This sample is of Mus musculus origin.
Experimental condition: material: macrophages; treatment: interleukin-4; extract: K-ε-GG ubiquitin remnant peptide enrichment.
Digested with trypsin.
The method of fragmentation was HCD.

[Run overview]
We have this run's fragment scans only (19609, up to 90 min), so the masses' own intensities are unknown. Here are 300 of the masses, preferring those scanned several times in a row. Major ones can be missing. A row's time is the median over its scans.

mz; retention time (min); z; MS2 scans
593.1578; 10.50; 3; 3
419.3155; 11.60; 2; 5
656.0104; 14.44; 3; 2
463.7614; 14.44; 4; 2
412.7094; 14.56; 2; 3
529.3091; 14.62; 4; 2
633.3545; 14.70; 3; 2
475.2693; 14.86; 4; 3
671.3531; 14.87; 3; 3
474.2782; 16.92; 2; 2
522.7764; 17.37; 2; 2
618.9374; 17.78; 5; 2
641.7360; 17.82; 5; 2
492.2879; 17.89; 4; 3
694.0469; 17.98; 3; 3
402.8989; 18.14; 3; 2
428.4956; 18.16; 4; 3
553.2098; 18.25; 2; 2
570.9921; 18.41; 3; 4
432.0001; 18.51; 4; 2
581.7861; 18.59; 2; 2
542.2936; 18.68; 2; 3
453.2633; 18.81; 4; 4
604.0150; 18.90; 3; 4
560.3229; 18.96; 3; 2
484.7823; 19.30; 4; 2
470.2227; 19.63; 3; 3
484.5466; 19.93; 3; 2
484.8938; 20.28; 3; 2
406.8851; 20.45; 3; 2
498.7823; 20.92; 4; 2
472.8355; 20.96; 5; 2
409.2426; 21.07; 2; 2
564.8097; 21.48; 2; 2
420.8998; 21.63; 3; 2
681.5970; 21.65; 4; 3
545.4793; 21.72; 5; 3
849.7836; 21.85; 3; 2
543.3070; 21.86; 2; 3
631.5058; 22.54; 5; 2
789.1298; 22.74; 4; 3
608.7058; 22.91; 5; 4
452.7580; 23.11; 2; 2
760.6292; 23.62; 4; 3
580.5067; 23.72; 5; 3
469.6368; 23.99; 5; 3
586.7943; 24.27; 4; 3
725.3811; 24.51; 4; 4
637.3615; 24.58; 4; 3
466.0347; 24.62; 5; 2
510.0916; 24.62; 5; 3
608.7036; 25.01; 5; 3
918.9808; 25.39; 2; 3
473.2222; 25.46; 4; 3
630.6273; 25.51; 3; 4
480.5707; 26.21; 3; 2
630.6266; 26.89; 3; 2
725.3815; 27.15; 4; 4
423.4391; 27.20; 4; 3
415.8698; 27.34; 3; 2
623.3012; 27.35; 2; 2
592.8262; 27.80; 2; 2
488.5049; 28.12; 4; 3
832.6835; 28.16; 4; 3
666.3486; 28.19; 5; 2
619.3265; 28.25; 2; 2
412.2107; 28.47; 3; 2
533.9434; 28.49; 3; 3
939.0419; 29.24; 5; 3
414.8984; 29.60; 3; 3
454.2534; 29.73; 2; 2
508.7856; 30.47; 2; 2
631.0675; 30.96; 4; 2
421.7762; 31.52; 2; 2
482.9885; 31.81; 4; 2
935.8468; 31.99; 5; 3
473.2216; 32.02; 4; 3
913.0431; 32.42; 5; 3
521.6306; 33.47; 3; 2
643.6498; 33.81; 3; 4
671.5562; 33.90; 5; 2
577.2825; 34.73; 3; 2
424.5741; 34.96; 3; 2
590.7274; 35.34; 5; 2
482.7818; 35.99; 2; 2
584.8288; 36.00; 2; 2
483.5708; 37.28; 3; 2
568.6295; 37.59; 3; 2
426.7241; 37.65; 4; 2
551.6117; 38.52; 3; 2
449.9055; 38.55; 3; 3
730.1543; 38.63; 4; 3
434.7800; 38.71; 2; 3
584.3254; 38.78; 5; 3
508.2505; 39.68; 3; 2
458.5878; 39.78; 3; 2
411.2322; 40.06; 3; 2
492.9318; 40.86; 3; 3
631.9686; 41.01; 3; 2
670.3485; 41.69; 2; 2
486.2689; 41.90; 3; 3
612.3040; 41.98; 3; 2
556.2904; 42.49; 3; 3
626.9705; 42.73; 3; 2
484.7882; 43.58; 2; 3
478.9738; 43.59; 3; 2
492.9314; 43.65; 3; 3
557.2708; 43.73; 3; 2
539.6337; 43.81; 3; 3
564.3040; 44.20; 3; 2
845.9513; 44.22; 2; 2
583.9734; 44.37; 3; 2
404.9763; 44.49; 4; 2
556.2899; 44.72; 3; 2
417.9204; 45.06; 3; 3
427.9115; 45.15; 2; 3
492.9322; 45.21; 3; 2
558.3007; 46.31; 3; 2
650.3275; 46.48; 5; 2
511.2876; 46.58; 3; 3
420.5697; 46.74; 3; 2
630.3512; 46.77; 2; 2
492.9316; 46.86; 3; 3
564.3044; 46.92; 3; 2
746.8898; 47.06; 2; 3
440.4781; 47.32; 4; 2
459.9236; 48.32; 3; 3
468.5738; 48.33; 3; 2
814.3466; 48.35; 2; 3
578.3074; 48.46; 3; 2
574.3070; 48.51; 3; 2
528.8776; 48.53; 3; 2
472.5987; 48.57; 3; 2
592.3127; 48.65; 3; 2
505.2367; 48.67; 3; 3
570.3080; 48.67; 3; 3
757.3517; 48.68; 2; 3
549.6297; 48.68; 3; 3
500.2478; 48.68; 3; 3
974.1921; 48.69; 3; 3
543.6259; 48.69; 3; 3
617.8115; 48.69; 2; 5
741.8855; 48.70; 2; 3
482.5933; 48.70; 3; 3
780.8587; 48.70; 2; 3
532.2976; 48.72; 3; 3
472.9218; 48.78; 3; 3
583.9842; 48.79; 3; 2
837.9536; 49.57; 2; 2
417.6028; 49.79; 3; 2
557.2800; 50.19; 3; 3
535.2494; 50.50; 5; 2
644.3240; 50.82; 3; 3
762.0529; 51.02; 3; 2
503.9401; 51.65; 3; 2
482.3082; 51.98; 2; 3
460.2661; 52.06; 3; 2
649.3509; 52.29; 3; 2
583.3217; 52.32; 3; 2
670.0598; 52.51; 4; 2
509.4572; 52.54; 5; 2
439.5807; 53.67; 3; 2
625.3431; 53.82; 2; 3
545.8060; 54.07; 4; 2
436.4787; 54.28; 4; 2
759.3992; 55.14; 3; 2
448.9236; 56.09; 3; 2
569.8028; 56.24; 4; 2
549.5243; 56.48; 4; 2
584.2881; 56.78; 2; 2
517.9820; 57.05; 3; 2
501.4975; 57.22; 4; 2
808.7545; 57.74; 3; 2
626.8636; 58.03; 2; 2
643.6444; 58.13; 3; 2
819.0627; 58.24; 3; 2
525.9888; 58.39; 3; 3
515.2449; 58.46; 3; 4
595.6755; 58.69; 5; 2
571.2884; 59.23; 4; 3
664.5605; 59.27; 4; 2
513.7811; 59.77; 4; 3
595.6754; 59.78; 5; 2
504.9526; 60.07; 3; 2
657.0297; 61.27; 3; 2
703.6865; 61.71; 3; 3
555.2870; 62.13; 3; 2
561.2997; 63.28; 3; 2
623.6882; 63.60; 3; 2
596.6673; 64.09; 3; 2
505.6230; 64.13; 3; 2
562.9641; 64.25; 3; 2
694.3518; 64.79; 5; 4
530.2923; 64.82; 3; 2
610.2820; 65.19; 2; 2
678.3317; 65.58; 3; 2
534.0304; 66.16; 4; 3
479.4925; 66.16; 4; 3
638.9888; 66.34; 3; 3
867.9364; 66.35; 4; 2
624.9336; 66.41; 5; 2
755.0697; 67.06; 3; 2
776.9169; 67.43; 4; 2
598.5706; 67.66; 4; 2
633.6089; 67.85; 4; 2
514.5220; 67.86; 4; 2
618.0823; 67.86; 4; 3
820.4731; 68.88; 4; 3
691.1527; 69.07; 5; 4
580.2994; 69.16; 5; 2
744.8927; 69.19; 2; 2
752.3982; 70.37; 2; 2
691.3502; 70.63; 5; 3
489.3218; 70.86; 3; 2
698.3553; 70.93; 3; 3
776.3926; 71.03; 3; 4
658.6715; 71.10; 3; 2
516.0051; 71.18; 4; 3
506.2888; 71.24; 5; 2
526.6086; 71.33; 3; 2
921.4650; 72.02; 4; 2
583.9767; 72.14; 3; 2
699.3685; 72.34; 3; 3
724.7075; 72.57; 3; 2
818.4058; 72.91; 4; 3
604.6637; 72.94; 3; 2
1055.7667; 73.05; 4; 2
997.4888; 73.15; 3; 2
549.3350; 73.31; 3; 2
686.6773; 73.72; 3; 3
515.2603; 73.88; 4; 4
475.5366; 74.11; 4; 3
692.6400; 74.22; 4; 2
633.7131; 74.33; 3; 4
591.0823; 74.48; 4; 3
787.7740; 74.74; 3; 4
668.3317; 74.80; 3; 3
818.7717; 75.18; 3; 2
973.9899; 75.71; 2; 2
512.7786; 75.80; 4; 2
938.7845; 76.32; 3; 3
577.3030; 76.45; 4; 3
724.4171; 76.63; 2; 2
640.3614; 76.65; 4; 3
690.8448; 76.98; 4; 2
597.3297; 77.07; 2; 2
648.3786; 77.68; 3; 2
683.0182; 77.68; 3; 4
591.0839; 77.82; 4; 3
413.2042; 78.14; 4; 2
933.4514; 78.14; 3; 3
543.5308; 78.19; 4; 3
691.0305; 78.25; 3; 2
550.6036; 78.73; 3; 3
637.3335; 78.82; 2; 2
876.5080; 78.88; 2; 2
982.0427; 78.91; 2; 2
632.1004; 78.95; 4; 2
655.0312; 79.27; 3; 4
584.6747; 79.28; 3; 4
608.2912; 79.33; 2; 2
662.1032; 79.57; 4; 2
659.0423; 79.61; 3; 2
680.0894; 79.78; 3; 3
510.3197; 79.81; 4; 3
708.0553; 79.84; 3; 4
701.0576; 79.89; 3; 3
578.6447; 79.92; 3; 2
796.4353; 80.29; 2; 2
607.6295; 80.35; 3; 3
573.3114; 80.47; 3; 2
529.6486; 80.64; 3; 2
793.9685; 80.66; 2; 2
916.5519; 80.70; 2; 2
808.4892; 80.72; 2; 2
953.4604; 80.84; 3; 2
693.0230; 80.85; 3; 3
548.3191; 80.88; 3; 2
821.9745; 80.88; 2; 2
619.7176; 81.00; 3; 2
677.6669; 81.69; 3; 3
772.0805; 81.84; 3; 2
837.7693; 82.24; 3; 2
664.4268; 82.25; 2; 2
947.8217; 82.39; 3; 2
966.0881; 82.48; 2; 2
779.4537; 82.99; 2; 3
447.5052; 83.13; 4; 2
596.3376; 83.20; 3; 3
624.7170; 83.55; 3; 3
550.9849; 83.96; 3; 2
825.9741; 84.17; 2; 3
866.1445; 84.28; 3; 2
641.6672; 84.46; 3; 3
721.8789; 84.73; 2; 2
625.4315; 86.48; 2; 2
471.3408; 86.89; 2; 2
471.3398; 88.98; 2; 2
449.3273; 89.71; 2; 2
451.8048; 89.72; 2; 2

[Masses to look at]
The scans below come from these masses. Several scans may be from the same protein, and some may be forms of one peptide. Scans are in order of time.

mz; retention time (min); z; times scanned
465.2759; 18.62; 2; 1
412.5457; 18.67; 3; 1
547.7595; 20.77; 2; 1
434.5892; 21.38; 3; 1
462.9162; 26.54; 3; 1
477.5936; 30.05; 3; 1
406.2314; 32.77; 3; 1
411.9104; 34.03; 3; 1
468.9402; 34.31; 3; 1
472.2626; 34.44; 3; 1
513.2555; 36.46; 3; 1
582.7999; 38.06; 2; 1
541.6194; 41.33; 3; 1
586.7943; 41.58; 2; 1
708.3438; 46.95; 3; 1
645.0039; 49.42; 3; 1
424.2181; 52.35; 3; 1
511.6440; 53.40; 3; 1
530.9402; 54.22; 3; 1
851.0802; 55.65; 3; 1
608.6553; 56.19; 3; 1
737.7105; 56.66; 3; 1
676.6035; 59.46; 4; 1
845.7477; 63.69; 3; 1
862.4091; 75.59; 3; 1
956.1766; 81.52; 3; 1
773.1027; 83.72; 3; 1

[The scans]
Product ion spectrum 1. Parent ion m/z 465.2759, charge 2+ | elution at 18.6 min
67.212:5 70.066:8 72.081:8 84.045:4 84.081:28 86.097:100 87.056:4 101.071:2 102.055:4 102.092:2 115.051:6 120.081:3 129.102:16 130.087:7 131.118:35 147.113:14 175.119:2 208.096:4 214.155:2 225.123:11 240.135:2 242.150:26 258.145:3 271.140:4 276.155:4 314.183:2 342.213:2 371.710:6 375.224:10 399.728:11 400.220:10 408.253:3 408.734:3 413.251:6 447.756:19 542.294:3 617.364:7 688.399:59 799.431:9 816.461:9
Potential peptides:
1. LQAK(+114.04)VEK	0.95
Protein: Bridging integrator 3 (Bin3, Q9JI08)
Explained peaks: 72.08 (Imm-V), 84.05 (Imm-E-H2O), 84.08 (Imm-K-NH3), 86.10 (Imm-L/I), 101.07 (Imm-Q), 102.06 (Imm-E), 129.10 (y1-H2O), 130.09 (y1-NH3), 147.11 (y1), 214.16 (a2), 225.12 (b2-NH3), 242.15 (b2), 258.15 (y2-H2O), 276.16 (y2), 314.18 (AK(+114.04) internal), 342.21 (K(+114.04)V internal), 375.22 (y3), 399.73 (y6-H2O²⁺), 400.22 (y6-NH3²⁺), 408.73 (y6²⁺), 413.25 (AK(+114.04)V internal), 542.29 (AK(+114.04)VE internal), 617.36 (y4), 688.40 (y5), 799.43 (y6-NH3), 816.46 (y6)

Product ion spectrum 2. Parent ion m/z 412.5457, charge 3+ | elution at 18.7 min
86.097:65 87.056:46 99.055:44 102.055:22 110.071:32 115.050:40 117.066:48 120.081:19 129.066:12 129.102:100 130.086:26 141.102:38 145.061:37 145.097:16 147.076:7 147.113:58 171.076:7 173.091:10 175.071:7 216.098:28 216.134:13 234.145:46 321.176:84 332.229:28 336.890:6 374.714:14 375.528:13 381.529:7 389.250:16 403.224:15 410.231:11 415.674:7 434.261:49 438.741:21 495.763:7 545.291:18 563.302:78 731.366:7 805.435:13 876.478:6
Potential peptides:
1. GSTNAK(+114.04)ELSSK	0.99
Protein: Thymidylate synthase (Tyms, P07607)
Explained peaks: 86.10 (Imm-L/I), 87.06 (Imm-N), 102.06 (Imm-E), 117.07 (a2), 129.10 (y1-H2O), 130.09 (y1-NH3), 145.06 (b2), 147.08 (SS-CO internal), 147.11 (y1), 175.07 (SS internal), 216.10 (TN internal), 216.13 (y2-H2O), 234.15 (y2), 321.18 (y3), 403.22 (y6²⁺), 434.26 (y4), 438.74 (y7²⁺), 495.76 (y8²⁺), 545.29 (y5-H2O), 563.30 (y5), 805.44 (y6), 876.48 (y7)

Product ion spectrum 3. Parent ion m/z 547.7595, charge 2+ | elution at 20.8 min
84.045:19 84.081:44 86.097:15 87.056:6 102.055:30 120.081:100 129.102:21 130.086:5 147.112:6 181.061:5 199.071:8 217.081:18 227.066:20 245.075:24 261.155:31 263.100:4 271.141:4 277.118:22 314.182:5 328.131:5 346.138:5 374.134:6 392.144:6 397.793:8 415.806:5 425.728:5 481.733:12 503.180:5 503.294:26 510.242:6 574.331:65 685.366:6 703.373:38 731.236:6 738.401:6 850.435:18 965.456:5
Potential peptides:
1. EDFEAK(+114.04)NK	0.99
Protein: Bridging integrator 3 (Bin3, Q9JI08)
Explained peaks: 84.05 (Imm-E-H2O), 84.08 (Imm-K-NH3), 87.06 (Imm-N), 102.06 (a1), 120.08 (Imm-F), 129.10 (y1-H2O), 130.09 (y1-NH3), 147.11 (y1), 217.08 (a2), 227.07 (b2-H2O), 245.08 (b2), 261.16 (y2), 263.10 (DF internal), 277.12 (FE internal), 314.18 (AK(+114.04) internal), 374.13 (b3-H2O), 392.14 (b3), 425.73 (y6²⁺), 503.18 (b4-H2O), 503.29 (y3), 574.33 (y4), 685.37 (y5-H2O), 703.37 (y5), 850.44 (y6), 965.46 (y7)

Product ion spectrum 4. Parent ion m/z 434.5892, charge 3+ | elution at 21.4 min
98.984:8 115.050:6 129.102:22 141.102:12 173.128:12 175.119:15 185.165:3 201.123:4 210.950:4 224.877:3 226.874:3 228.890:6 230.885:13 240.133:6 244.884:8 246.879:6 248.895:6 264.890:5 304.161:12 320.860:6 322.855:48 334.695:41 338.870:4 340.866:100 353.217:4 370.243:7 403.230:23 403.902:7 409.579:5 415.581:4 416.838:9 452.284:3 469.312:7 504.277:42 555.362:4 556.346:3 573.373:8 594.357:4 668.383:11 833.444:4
Potential peptides:
1. KQIVSK(+114.04)TVER	0.99
Protein: Bridging integrator 3 (Bin3, Q9JI08)
Explained peaks: 175.12 (y1), 240.13 (b2-NH3), 304.16 (y2), 353.22 (b3-NH3), 370.24 (b3), 403.23 (y3), 452.28 (b4-NH3), 469.31 (b4), 504.28 (y4), 556.35 (b5), 833.44 (y6)

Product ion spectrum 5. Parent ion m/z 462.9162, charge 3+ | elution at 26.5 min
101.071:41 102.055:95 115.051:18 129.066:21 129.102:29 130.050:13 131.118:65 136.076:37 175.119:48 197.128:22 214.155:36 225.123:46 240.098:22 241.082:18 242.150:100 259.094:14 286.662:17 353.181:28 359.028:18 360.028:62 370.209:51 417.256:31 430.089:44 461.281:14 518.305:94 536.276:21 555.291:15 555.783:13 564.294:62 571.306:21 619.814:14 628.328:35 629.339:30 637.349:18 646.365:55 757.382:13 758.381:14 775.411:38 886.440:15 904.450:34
Potential peptides:
1. LQQLEEQTK(+114.04)R	0.99
Protein: Bridging integrator 3 (Bin3, Q9JI08)
Explained peaks: 101.07 (Imm-Q), 102.06 (Imm-E), 175.12 (y1), 214.16 (a2), 225.12 (b2-NH3), 241.08 (EE-H2O internal), 242.15 (b2), 259.09 (EE internal), 353.18 (b3-NH3), 370.21 (b3), 417.26 (y2), 518.31 (y3), 564.29 (y8-H2O²⁺), 628.33 (y9-H2O²⁺), 629.34 (y4-NH3), 646.37 (y4), 758.38 (y5-NH3), 775.41 (y5), 886.44 (y6-H2O), 904.45 (y6)

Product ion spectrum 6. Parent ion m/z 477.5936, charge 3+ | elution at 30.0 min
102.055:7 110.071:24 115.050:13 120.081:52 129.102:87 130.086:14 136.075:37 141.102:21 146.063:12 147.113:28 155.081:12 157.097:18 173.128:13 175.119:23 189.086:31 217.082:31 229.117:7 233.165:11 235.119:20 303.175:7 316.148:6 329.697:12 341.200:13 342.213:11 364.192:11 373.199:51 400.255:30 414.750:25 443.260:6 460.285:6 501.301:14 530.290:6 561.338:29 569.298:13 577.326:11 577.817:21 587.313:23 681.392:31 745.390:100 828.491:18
Potential peptides:
1. VGSTK(+114.04)VPM(+15.99)TPGVK	0.99
Protein: Sarcoplasmic/endoplasmic reticulum calcium ATPase 2 (Atp2a2, O55143)
Explained peaks: 129.10 (a2), 130.09 (y1-NH3), 147.11 (y1), 155.08 (PG internal), 157.10 (b2), 189.09 (ST internal), 341.20 (y7-CH4SO²⁺), 342.21 (K(+114.04)V internal), 364.19 (y7-H2O²⁺), 373.20 (y7²⁺), 400.26 (y4), 443.26 (TK(+114.04)V internal), 501.30 (y5), 530.29 (STK(+114.04)V internal), 569.30 (b5-H2O), 587.31 (b5), 681.39 (y7-CH4SO), 745.39 (y7)

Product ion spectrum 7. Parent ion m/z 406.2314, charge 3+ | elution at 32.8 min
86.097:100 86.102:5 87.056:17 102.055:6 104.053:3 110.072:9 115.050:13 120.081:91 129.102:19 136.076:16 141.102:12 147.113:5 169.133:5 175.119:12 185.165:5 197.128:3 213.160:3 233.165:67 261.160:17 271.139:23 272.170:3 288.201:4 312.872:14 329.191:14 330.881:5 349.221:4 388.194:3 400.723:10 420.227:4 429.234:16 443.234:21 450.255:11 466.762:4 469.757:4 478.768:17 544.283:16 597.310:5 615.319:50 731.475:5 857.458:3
Potential peptides:
1. FIVK(+114.04)ATNGPR	0.99
Protein: 26S proteasome regulatory subunit 10B (Psmc6, P62334)
Explained peaks: 86.10 (Imm-L/I), 87.06 (Imm-N), 120.08 (Imm-F), 175.12 (y1), 185.17 (IV-CO internal), 213.16 (IV internal), 233.17 (a2), 261.16 (b2), 272.17 (y2), 329.19 (y3), 420.23 (y7-H2O²⁺), 429.23 (y7²⁺), 443.23 (y4), 469.76 (y8-H2O²⁺), 478.77 (y8²⁺), 544.28 (y5), 597.31 (y6-H2O), 615.32 (y6), 857.46 (y7)

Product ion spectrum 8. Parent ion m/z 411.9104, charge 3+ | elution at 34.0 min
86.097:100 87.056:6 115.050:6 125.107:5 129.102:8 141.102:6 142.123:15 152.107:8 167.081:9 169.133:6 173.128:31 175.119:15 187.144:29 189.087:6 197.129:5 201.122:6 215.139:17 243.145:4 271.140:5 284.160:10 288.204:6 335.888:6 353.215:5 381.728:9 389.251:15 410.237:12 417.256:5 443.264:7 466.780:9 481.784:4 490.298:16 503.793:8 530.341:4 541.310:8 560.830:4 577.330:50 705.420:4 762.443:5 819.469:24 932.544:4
Potential peptides:
1. LTSIK(+114.04)STTLR	0.99
Protein: Sarcoplasmic/endoplasmic reticulum calcium ATPase 2 (Atp2a2, O55143)
Explained peaks: 86.10 (Imm-L/I), 173.13 (SI-CO internal), 175.12 (y1), 187.14 (a2), 189.09 (TS internal), 197.13 (b2-H2O), 201.12 (SI internal), 215.14 (b2), 284.16 (b3-H2O), 288.20 (y2), 389.25 (y3), 410.24 (y6²⁺), 443.26 (SIK(+114.04) internal), 466.78 (y7²⁺), 490.30 (y4), 577.33 (y5), 819.47 (y6), 932.54 (y7)

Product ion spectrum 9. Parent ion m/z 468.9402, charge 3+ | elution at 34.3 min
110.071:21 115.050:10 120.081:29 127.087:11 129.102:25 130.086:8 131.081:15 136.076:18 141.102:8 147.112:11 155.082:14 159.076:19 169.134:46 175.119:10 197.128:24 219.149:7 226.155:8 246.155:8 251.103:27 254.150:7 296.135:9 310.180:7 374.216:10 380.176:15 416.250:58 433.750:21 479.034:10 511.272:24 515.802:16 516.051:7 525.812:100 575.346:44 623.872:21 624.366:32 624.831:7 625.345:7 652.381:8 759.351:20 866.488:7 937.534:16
Potential peptides:
1. TGPVLAK(+114.04)LHQAR	0.99
Protein: Bridging integrator 3 (Bin3, Q9JI08)
Explained peaks: 110.07 (Imm-H), 127.09 (GP-CO internal), 131.08 (a2), 155.08 (GP internal), 159.08 (b2), 169.13 (PV-CO internal), 175.12 (y1), 197.13 (PV internal), 246.16 (y2), 254.15 (GPV internal), 374.22 (y3), 416.25 (y10³⁺), 433.75 (y6²⁺), 511.27 (y4), 525.81 (y8²⁺), 575.35 (y9²⁺), 623.87 (y10²⁺), 624.37 (y5), 652.38 (y11²⁺), 866.49 (y6), 937.53 (y7)

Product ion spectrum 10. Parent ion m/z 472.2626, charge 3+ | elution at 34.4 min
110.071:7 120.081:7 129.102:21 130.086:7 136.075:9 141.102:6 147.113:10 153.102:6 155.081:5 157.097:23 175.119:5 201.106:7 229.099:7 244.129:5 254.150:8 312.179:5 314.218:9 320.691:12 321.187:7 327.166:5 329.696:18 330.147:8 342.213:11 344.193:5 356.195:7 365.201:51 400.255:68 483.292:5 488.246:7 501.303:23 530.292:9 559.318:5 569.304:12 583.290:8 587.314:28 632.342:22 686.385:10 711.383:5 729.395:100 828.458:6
Against scan 6, the neutral mass is about 15.99 Da lighter. Shared peaks include that scan's b2, b5, y1, y4 and y5. Shifted by that mass, divided by the ion's charge: that scan's y7 to 729.40, y7²⁺ to 365.20.
Potential peptides:
1. VGSTK(+114.04)VPMTPGVK	0.99
Protein: Sarcoplasmic/endoplasmic reticulum calcium ATPase 2 (Atp2a2, O55143)
Explained peaks: 129.10 (a2), 130.09 (y1-NH3), 147.11 (y1), 155.08 (PG internal), 157.10 (b2), 201.11 (PM-CO internal), 229.10 (PM internal), 244.13 (b3), 254.15 (PGV internal), 314.22 (K(+114.04)V-CO internal), 327.17 (b4-H2O), 330.15 (PMT internal), 342.21 (K(+114.04)V internal), 344.19 (TK(+114.04) internal), 356.20 (y7-H2O²⁺), 365.20 (y7²⁺), 400.26 (y4), 483.29 (y5-H2O), 488.25 (GSTK(+114.04) internal), 501.30 (y5), 530.29 (STK(+114.04)V internal), 559.32 (a5), 569.30 (b5-H2O), 583.29 (PMTPGV internal), 587.31 (b5), 632.34 (y6), 686.39 (b6), 711.38 (y7-H2O), 729.40 (y7), 828.46 (y8)

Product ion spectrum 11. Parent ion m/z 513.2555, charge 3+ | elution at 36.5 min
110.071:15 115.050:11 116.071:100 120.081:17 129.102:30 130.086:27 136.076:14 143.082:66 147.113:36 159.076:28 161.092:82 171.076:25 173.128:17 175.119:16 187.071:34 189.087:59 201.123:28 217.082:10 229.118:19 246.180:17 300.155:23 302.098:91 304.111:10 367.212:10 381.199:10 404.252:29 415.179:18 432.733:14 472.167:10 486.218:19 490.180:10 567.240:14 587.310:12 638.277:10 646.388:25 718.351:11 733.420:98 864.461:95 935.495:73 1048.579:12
Potential peptides:
1. STDADLAMSK(+114.04)SAVK	0.99
Protein: Bridging integrator 3 (Bin3, Q9JI08)
Explained peaks: 129.10 (y1-H2O), 130.09 (y1-NH3), 147.11 (y1), 159.08 (SA internal), 161.09 (a2), 171.08 (b2-H2O), 187.07 (DA internal), 189.09 (b2), 201.12 (DL-CO internal), 217.08 (TD internal), 229.12 (DL internal), 246.18 (y2), 300.16 (ADL internal), 302.10 (DAD internal), 304.11 (b3), 367.21 (y6²⁺), 404.25 (y4), 415.18 (DADL internal), 432.73 (y7²⁺), 472.17 (b5-H2O), 490.18 (b5), 638.28 (b12-NH3²⁺), 646.39 (y5), 733.42 (y6), 864.46 (y7), 935.50 (y8), 1048.58 (y9)

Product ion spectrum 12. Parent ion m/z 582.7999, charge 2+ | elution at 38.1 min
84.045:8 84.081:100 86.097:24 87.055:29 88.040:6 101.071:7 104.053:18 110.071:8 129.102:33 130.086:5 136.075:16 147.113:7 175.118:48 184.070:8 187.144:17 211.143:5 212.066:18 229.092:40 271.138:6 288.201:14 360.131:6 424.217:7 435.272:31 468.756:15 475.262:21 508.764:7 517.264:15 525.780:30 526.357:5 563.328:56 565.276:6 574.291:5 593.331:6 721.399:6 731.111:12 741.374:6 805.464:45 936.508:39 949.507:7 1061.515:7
Potential peptides:
1. NNMK(+114.04)QFIR	0.99
Protein: Sarcoplasmic/endoplasmic reticulum calcium ATPase 2 (Atp2a2, O55143) (or a close relative)
Explained peaks: 84.05 (Imm-Q-NH3), 86.10 (Imm-L/I), 87.06 (a1), 101.07 (Imm-Q), 104.05 (Imm-M), 175.12 (y1), 212.07 (b2-NH3), 229.09 (b2), 288.20 (y2), 360.13 (b3), 435.27 (y3), 468.76 (y6²⁺), 517.26 (y7-NH3²⁺), 525.78 (y7²⁺), 563.33 (y4), 574.29 (parent-NH3²⁺), 805.46 (y5), 936.51 (y6)

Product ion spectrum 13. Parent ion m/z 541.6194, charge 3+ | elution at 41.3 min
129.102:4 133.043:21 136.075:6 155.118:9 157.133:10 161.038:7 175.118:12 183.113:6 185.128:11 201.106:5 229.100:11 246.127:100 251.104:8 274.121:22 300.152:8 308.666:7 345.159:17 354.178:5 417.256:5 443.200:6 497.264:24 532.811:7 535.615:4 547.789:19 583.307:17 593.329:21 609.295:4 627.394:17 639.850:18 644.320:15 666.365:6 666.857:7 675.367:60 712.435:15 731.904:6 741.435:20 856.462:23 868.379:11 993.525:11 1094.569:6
Potential peptides:
1. C(+57.02)LALATHDNPLK(+114.04)R	0.99
Protein: Sarcoplasmic/endoplasmic reticulum calcium ATPase 2 (Atp2a2, O55143)
Explained peaks: 133.04 (a1), 157.13 (LA-CO internal), 175.12 (y1), 185.13 (LA internal), 246.13 (a2), 274.12 (b2), 345.16 (b3), 417.26 (y2), 497.26 (y7²⁺), 535.62 (parent-H2O³⁺), 547.79 (y8²⁺), 583.31 (y9²⁺), 627.39 (y4), 639.85 (y10²⁺), 666.37 (y11-H2O²⁺), 666.86 (y11-NH3²⁺), 675.37 (y11²⁺), 731.90 (y12²⁺), 741.44 (y5), 856.46 (y6), 993.53 (y7), 1094.57 (y8)

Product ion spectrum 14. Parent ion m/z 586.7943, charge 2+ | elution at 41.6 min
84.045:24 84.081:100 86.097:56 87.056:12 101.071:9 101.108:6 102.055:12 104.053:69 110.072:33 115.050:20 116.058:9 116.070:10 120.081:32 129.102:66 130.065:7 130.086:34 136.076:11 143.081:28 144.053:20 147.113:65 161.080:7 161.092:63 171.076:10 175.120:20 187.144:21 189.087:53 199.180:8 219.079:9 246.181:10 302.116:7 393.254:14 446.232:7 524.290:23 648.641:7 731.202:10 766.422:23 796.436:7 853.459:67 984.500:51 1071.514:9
Potential peptides:
1. TSMSK(+114.04)MFVK	0.99
Protein: Sarcoplasmic/endoplasmic reticulum calcium ATPase 2 (Atp2a2, O55143)
Explained peaks: 84.08 (Imm-K-NH3), 101.11 (Imm-K), 104.05 (Imm-M), 120.08 (Imm-F), 129.10 (y1-H2O), 130.09 (y1-NH3), 147.11 (y1), 161.09 (a2), 171.08 (b2-H2O), 189.09 (b2), 219.08 (SM internal), 246.18 (y2), 302.12 (b3-H2O), 393.25 (y3), 524.29 (y4), 766.42 (y5), 853.46 (y6), 984.50 (y7)

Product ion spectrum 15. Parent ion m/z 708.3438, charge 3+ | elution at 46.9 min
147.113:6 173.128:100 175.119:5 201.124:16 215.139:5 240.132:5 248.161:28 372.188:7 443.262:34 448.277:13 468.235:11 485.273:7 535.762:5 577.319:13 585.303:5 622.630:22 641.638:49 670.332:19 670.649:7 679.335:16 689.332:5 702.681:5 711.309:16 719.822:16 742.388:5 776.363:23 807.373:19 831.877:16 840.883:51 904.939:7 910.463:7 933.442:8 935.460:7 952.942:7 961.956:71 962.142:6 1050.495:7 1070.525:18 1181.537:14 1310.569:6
Potential peptides:
1. SLK(+114.04)ELQEMDKDDESLTK	0.99
Protein: Rho GDP-dissociation inhibitor 2 (Arhgdib, Q61599)
Explained peaks: 147.11 (y1), 173.13 (a2), 201.12 (b2), 215.14 (LT internal), 248.16 (y2), 372.19 (K(+114.04)E internal), 443.26 (b3), 448.28 (y4), 468.24 (y8²⁺), 485.27 (LK(+114.04)E internal), 577.32 (y5), 641.64 (y15³⁺), 679.34 (y16³⁺), 711.31 (y12-NH3²⁺), 719.82 (y12²⁺), 776.36 (y13²⁺), 807.37 (y7), 831.88 (y14-H2O²⁺), 840.88 (y14²⁺), 935.46 (y8), 952.94 (y15-H2O²⁺), 961.96 (y15²⁺), 1050.50 (y9), 1181.54 (y10), 1310.57 (y11)

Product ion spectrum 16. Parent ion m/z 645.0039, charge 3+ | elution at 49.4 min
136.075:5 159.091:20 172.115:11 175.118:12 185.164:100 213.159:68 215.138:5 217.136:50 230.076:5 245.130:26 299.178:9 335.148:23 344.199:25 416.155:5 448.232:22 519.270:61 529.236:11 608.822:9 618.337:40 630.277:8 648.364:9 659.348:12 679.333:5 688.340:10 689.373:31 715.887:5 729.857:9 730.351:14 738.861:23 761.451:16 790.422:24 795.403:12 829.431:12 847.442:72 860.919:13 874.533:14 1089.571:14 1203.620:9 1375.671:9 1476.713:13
Potential peptides:
1. VIMITGDNK(+114.04)GTAVAIC(+57.02)R	0.99
Protein: Sarcoplasmic/endoplasmic reticulum calcium ATPase 2 (Atp2a2, O55143)
Explained peaks: 175.12 (y1), 185.16 (a2), 213.16 (b2), 215.14 (IT internal), 217.14 (IM-CO internal), 230.08 (DN internal), 245.13 (IM internal), 335.15 (y2), 344.20 (b3), 448.23 (y3), 519.27 (y4), 529.24 (GDNK(+114.04) internal), 618.34 (y5), 679.33 (y12-H2O²⁺), 688.34 (y12²⁺), 689.37 (y6), 729.86 (y13-H2O²⁺), 730.35 (y13-NH3²⁺), 738.86 (y13²⁺), 790.42 (y7), 795.40 (y14²⁺), 829.43 (y8-H2O), 847.44 (y8), 860.92 (y15²⁺), 1089.57 (y9), 1203.62 (y10), 1375.67 (y12), 1476.71 (y13)

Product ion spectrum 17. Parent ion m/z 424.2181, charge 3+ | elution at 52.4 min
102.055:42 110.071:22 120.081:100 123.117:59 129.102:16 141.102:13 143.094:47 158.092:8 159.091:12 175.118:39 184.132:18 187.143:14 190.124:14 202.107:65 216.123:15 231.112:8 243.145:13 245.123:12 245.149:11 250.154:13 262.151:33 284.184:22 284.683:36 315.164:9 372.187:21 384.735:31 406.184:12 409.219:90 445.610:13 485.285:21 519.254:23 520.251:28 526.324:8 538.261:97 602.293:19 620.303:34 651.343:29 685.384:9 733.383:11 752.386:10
Potential peptides:
1. K(+114.04)EFTLEFSR	0.99
Protein: Sarcoplasmic/endoplasmic reticulum calcium ATPase 2 (Atp2a2, O55143) (or a close relative)
Explained peaks: 102.06 (Imm-E), 120.08 (Imm-F), 158.09 (y1-NH3), 175.12 (y1), 245.12 (y2-NH3), 262.15 (y2), 372.19 (b2), 409.22 (y3), 519.25 (b3), 520.25 (y4-H2O), 538.26 (y4), 602.29 (b4-H2O), 620.30 (b4), 651.34 (y5), 733.38 (b5), 752.39 (y6)

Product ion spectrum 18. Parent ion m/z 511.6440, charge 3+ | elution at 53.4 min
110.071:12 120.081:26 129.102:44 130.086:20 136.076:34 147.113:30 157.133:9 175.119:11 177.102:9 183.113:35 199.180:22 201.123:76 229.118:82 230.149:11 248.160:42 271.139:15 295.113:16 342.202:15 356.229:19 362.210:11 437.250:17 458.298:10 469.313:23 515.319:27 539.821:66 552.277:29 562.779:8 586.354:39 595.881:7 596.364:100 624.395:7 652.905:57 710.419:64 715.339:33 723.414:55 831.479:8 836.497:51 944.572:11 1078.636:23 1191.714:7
Potential peptides:
1. LDILK(+114.04)IHAGPITK	0.99
Protein: 26S proteasome regulatory subunit 10B (Psmc6, P62334)
Explained peaks: 110.07 (Imm-H), 129.10 (y1-H2O), 130.09 (y1-NH3), 147.11 (y1), 201.12 (a2), 229.12 (b2), 230.15 (y2-H2O), 248.16 (y2), 342.20 (b3), 356.23 (LK(+114.04) internal), 362.21 (y7²⁺), 458.30 (y4), 469.31 (ILK(+114.04) internal), 515.32 (y5), 539.82 (y9²⁺), 586.35 (y6), 596.36 (y10²⁺), 652.91 (y11²⁺), 710.42 (y12²⁺), 723.41 (y7), 836.50 (y8), 1078.64 (y9), 1191.71 (y10)

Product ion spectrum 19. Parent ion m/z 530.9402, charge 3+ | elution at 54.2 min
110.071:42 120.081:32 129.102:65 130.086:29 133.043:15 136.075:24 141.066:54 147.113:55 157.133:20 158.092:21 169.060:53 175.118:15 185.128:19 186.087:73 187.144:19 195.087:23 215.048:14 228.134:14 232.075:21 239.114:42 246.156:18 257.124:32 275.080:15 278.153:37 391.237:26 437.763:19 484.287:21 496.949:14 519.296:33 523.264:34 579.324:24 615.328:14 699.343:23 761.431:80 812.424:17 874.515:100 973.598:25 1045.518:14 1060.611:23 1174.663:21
Potential peptides:
1. ANAC(+57.02)NSVIK(+114.04)QLMK	0.99
Protein: Sarcoplasmic/endoplasmic reticulum calcium ATPase 2 (Atp2a2, O55143)
Explained peaks: 129.10 (y1-H2O), 130.09 (y1-NH3), 133.04 (Imm-C(cam)), 147.11 (y1), 158.09 (a2), 169.06 (b2-NH3), 186.09 (b2), 232.08 (AC(+57.02) internal), 239.11 (b3-H2O), 257.12 (b3), 275.08 (C(+57.02)N internal), 278.15 (y2), 391.24 (y3), 437.76 (y6²⁺), 484.29 (IK(+114.04)Q internal), 519.30 (y4), 579.32 (y9-NH3²⁺), 615.33 (K(+114.04)QLM internal), 761.43 (y5), 874.52 (y6), 1060.61 (y8), 1174.66 (y9)

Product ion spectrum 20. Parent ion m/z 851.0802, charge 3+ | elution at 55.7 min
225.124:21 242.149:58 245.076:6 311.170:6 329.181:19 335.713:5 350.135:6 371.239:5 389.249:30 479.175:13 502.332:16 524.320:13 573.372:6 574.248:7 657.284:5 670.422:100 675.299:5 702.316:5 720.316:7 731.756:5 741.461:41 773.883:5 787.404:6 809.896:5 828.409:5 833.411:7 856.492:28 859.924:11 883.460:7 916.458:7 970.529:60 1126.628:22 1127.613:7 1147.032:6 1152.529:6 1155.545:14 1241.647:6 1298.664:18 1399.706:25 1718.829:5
Potential peptides:
1. LQSFDEITAM(+15.99)TGDGVNDAPALK(+114.04)K	0.99
Protein: Sarcoplasmic/endoplasmic reticulum calcium ATPase 2 (Atp2a2, O55143)
Explained peaks: 225.12 (b2-NH3), 242.15 (b2), 245.08 (DE internal), 311.17 (b3-H2O), 329.18 (b3), 335.71 (y5²⁺), 350.14 (SFD internal), 371.24 (y6²⁺), 389.25 (y2), 479.18 (SFDE internal), 502.33 (y3), 524.32 (PALK(+114.04) internal), 573.37 (y4), 574.25 (b5-NH3), 670.42 (y5), 702.32 (b6-H2O), 720.32 (b6), 741.46 (y6), 773.88 (y14²⁺), 833.41 (b7), 856.49 (y7), 859.92 (y16²⁺), 916.46 (y17²⁺), 970.53 (y8), 1126.63 (y10), 1147.03 (y21-NH3²⁺), 1152.53 (b10), 1155.55 (y21²⁺), 1241.65 (y11), 1298.66 (y12), 1399.71 (y13), 1718.83 (y16)

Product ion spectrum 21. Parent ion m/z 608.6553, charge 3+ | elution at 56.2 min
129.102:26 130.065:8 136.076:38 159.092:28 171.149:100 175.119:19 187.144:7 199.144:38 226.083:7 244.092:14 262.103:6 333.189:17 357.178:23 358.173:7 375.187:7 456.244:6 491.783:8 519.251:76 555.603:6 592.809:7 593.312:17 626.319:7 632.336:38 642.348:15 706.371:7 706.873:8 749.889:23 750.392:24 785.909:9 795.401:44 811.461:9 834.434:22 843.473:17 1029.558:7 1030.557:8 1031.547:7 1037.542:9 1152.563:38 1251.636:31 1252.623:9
Potential peptides:
1. VVSSSIVDK(+114.04)YIGESAR	0.99
Protein: 26S proteasome regulatory subunit 10B (Psmc6, P62334)
Explained peaks: 136.08 (Imm-Y), 171.15 (a2), 175.12 (y1), 199.14 (b2), 244.09 (SSS-H2O internal), 262.10 (SSS internal), 333.19 (y3), 358.17 (DK(+114.04) internal), 375.19 (SSSI internal), 519.25 (y5), 626.32 (y10²⁺), 632.34 (y6), 795.40 (y7), 1029.56 (b9), 1030.56 (b9 iso1), 1037.54 (y8), 1152.56 (y9), 1251.64 (y10)

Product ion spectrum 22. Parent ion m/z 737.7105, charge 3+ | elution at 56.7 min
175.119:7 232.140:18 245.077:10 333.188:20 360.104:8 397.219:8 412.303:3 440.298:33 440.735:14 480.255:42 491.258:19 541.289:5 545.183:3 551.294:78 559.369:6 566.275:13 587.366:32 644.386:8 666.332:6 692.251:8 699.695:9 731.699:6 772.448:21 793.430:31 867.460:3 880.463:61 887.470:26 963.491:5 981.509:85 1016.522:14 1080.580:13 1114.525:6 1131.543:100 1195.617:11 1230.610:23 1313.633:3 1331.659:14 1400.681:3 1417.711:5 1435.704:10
Potential peptides:
1. RIGIFGQDEDVTSK(+114.04)AFTGR	0.99
Protein: Sarcoplasmic/endoplasmic reticulum calcium ATPase 2 (Atp2a2, O55143)
Explained peaks: 175.12 (y1), 232.14 (y2), 245.08 (DE internal), 333.19 (y3), 360.10 (DED internal), 397.22 (y6²⁺), 412.30 (a4), 440.30 (b4), 440.74 (y7²⁺), 480.26 (y4), 491.26 (y8²⁺), 551.29 (y5), 559.37 (a5), 566.28 (b10²⁺), 587.37 (b5), 644.39 (b6), 666.33 (b12²⁺), 731.70 (parent-H2O³⁺), 772.45 (b7), 793.43 (y6), 880.46 (y7), 887.47 (b8), 963.49 (y8-H2O), 981.51 (y8), 1016.52 (b9), 1080.58 (y9), 1114.53 (b10-NH3), 1131.54 (b10), 1230.61 (b11), 1331.66 (b12), 1400.68 (b13-H2O)

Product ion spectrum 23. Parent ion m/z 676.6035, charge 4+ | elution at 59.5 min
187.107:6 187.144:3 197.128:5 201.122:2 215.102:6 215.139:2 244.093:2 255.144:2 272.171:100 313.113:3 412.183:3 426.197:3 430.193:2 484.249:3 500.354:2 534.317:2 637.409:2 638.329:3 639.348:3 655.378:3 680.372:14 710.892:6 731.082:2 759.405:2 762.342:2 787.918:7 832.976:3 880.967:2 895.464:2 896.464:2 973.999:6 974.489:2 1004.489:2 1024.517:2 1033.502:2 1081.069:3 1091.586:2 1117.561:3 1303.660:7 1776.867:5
Potential peptides:
1. VDQSILTGESVSVIK(+114.04)HTDPVPDPR	0.99
Protein: Sarcoplasmic/endoplasmic reticulum calcium ATPase 2 (Atp2a2, O55143) (or a close relative)
Explained peaks: 187.11 (a2), 187.14 (LT-CO internal), 197.13 (PV internal), 201.12 (SI internal), 215.10 (b2), 215.14 (LT internal), 244.09 (DQ internal), 255.14 (y2-NH3), 272.17 (y2), 412.18 (b4-H2O), 430.19 (b4), 484.25 (y4), 638.33 (y10²⁺), 680.37 (y6), 787.92 (y13²⁺), 880.97 (y15²⁺), 895.46 (b16-H2O²⁺), 974.00 (y17²⁺), 1024.52 (y18²⁺), 1033.50 (y9), 1081.07 (y19²⁺)

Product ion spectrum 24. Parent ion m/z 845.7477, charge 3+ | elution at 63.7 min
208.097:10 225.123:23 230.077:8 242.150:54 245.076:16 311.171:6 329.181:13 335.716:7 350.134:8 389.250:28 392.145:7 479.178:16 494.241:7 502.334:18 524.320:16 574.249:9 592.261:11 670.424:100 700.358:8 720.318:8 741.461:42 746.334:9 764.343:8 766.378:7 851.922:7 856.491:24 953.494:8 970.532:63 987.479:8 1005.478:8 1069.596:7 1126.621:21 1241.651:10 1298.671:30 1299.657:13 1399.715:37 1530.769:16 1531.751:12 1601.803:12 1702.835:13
Relative to scan 20, the neutral mass is about 16.00 Da lighter. Shared peaks include scan 20's y5²⁺, y6, y7, y8, y10, y11, y12 and y13. Moved by the same mass, divided by the ion's charge: that scan's y16 to 1702.84, y16²⁺ to 851.92.
Potential peptides:
1. LQSFDEITAMTGDGVNDAPALK(+114.04)K	0.99
Protein: Sarcoplasmic/endoplasmic reticulum calcium ATPase 2 (Atp2a2, O55143)
Explained peaks: 225.12 (b2-NH3), 230.08 (ND internal), 242.15 (b2), 245.08 (DE internal), 311.17 (b3-H2O), 329.18 (b3), 335.72 (y5²⁺), 350.13 (SFD internal), 389.25 (y2), 392.15 (FDE internal), 479.18 (SFDE internal), 502.33 (y3), 524.32 (PALK(+114.04) internal), 574.25 (b5-NH3), 670.42 (y5), 700.36 (y13²⁺), 720.32 (b6), 741.46 (y6), 851.92 (y16²⁺), 856.49 (y7), 953.49 (y8-NH3), 970.53 (y8), 987.48 (b9-H2O), 1005.48 (b9), 1069.60 (y9), 1126.62 (y10), 1241.65 (y11), 1298.67 (y12), 1399.72 (y13), 1530.77 (y14), 1601.80 (y15), 1702.84 (y16)

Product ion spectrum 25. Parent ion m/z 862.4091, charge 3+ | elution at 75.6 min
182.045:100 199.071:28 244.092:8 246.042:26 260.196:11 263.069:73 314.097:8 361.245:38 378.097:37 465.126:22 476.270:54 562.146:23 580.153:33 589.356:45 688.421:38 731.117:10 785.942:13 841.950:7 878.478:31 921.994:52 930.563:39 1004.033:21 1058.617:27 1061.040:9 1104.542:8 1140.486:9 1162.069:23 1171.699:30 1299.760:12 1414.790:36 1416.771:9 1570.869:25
Potential peptides:
1. DM(+15.99)DSDYSGQGVDQLQK(+114.04)VIDTIK	0.99
Protein: Thymidylate synthase (Tyms, P07607)
Explained peaks: 199.07 (b2-CH4SO), 244.09 (DQ internal), 260.20 (y2), 263.07 (b2), 314.10 (b3-CH4SO), 361.25 (y3), 378.10 (b3), 465.13 (b4), 476.27 (y4), 562.15 (b5-H2O), 580.15 (b5), 589.36 (y5), 688.42 (y6), 785.94 (y13²⁺), 878.48 (y15²⁺), 921.99 (y16²⁺), 930.56 (y7), 1058.62 (y8), 1061.04 (y18²⁺), 1162.07 (y20²⁺), 1171.70 (y9), 1299.76 (y10), 1414.79 (y11), 1570.87 (y13)

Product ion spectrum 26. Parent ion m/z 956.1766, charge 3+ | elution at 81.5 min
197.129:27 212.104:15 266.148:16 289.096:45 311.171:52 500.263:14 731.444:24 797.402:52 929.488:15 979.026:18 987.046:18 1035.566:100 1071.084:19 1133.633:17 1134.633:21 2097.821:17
Potential peptides: unknown

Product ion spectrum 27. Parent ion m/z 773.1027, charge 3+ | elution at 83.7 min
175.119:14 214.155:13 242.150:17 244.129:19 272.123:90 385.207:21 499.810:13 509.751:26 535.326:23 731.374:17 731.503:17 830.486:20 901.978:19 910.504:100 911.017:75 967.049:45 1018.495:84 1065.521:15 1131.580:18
Potential peptides: unidentified

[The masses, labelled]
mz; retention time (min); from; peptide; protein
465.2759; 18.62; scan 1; LQAK(+114.04)VEK; Bin3
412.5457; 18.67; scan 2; GSTNAK(+114.04)ELSSK; Tyms
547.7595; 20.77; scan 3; EDFEAK(+114.04)NK; Bin3
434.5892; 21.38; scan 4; KQIVSK(+114.04)TVER; Bin3
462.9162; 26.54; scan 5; LQQLEEQTK(+114.04)R; Bin3
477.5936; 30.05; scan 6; VGSTK(+114.04)VPM(+15.99)TPGVK; Atp2a2
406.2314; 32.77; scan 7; FIVK(+114.04)ATNGPR; Psmc6
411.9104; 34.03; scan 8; LTSIK(+114.04)STTLR; Atp2a2
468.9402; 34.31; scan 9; TGPVLAK(+114.04)LHQAR; Bin3
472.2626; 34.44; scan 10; VGSTK(+114.04)VPMTPGVK; Atp2a2
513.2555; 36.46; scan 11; STDADLAMSK(+114.04)SAVK; Bin3
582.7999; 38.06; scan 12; NNMK(+114.04)QFIR; Atp2a2 (or a close relative)
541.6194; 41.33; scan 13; C(+57.02)LALATHDNPLK(+114.04)R; Atp2a2
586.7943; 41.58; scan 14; TSMSK(+114.04)MFVK; Atp2a2
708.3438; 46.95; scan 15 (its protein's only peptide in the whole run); SLK(+114.04)ELQEMDKDDESLTK; Arhgdib (rests on one peptide)
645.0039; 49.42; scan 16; VIMITGDNK(+114.04)GTAVAIC(+57.02)R; Atp2a2
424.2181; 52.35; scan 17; K(+114.04)EFTLEFSR; Atp2a2 (or a close relative)
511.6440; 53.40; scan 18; LDILK(+114.04)IHAGPITK; Psmc6
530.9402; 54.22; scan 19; ANAC(+57.02)NSVIK(+114.04)QLMK; Atp2a2
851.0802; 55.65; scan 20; LQSFDEITAM(+15.99)TGDGVNDAPALK(+114.04)K; Atp2a2
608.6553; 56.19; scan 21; VVSSSIVDK(+114.04)YIGESAR; Psmc6
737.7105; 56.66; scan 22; RIGIFGQDEDVTSK(+114.04)AFTGR; Atp2a2
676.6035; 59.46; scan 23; VDQSILTGESVSVIK(+114.04)HTDPVPDPR; Atp2a2 (or a close relative)
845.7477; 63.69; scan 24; LQSFDEITAMTGDGVNDAPALK(+114.04)K; Atp2a2
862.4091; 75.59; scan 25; DM(+15.99)DSDYSGQGVDQLQK(+114.04)VIDTIK; Tyms
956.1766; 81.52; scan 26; unassigned; -
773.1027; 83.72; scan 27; unassigned; -

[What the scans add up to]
- Scans 1, 3, 4, 5, 9 and 11: 6 peptides of Bridging integrator 3 (Bin3, Q9JI08). These scans cover residues 13-22, 31-40, 48-61, 138-144, 151-162 and 170-177 of its 253 residues.
- Scans 2 and 25: 2 peptides of Thymidylate synthase (Tyms, P07607). These scans cover residues 88-98 and 142-163 of its 307 residues.
- Scans 6, 8, 10, 12, 13, 14, 16, 17, 19, 20, 22, 23 and 24: 11 peptides of Sarcoplasmic/endoplasmic reticulum calcium ATPase 2 (Atp2a2, O55143). These scans cover residues 165-198, 468-489, 506-514, 529-541, 560-572, 620-655, 690-712 and 754-761 of its 1044 residues. 3 of the peptides could also come from a close relative.
- Scans 7, 18 and 21: 3 peptides of 26S proteasome regulatory subunit 10B (Psmc6, P62334). These scans cover residues 69-78, 198-213 and 310-322 of its 389 residues.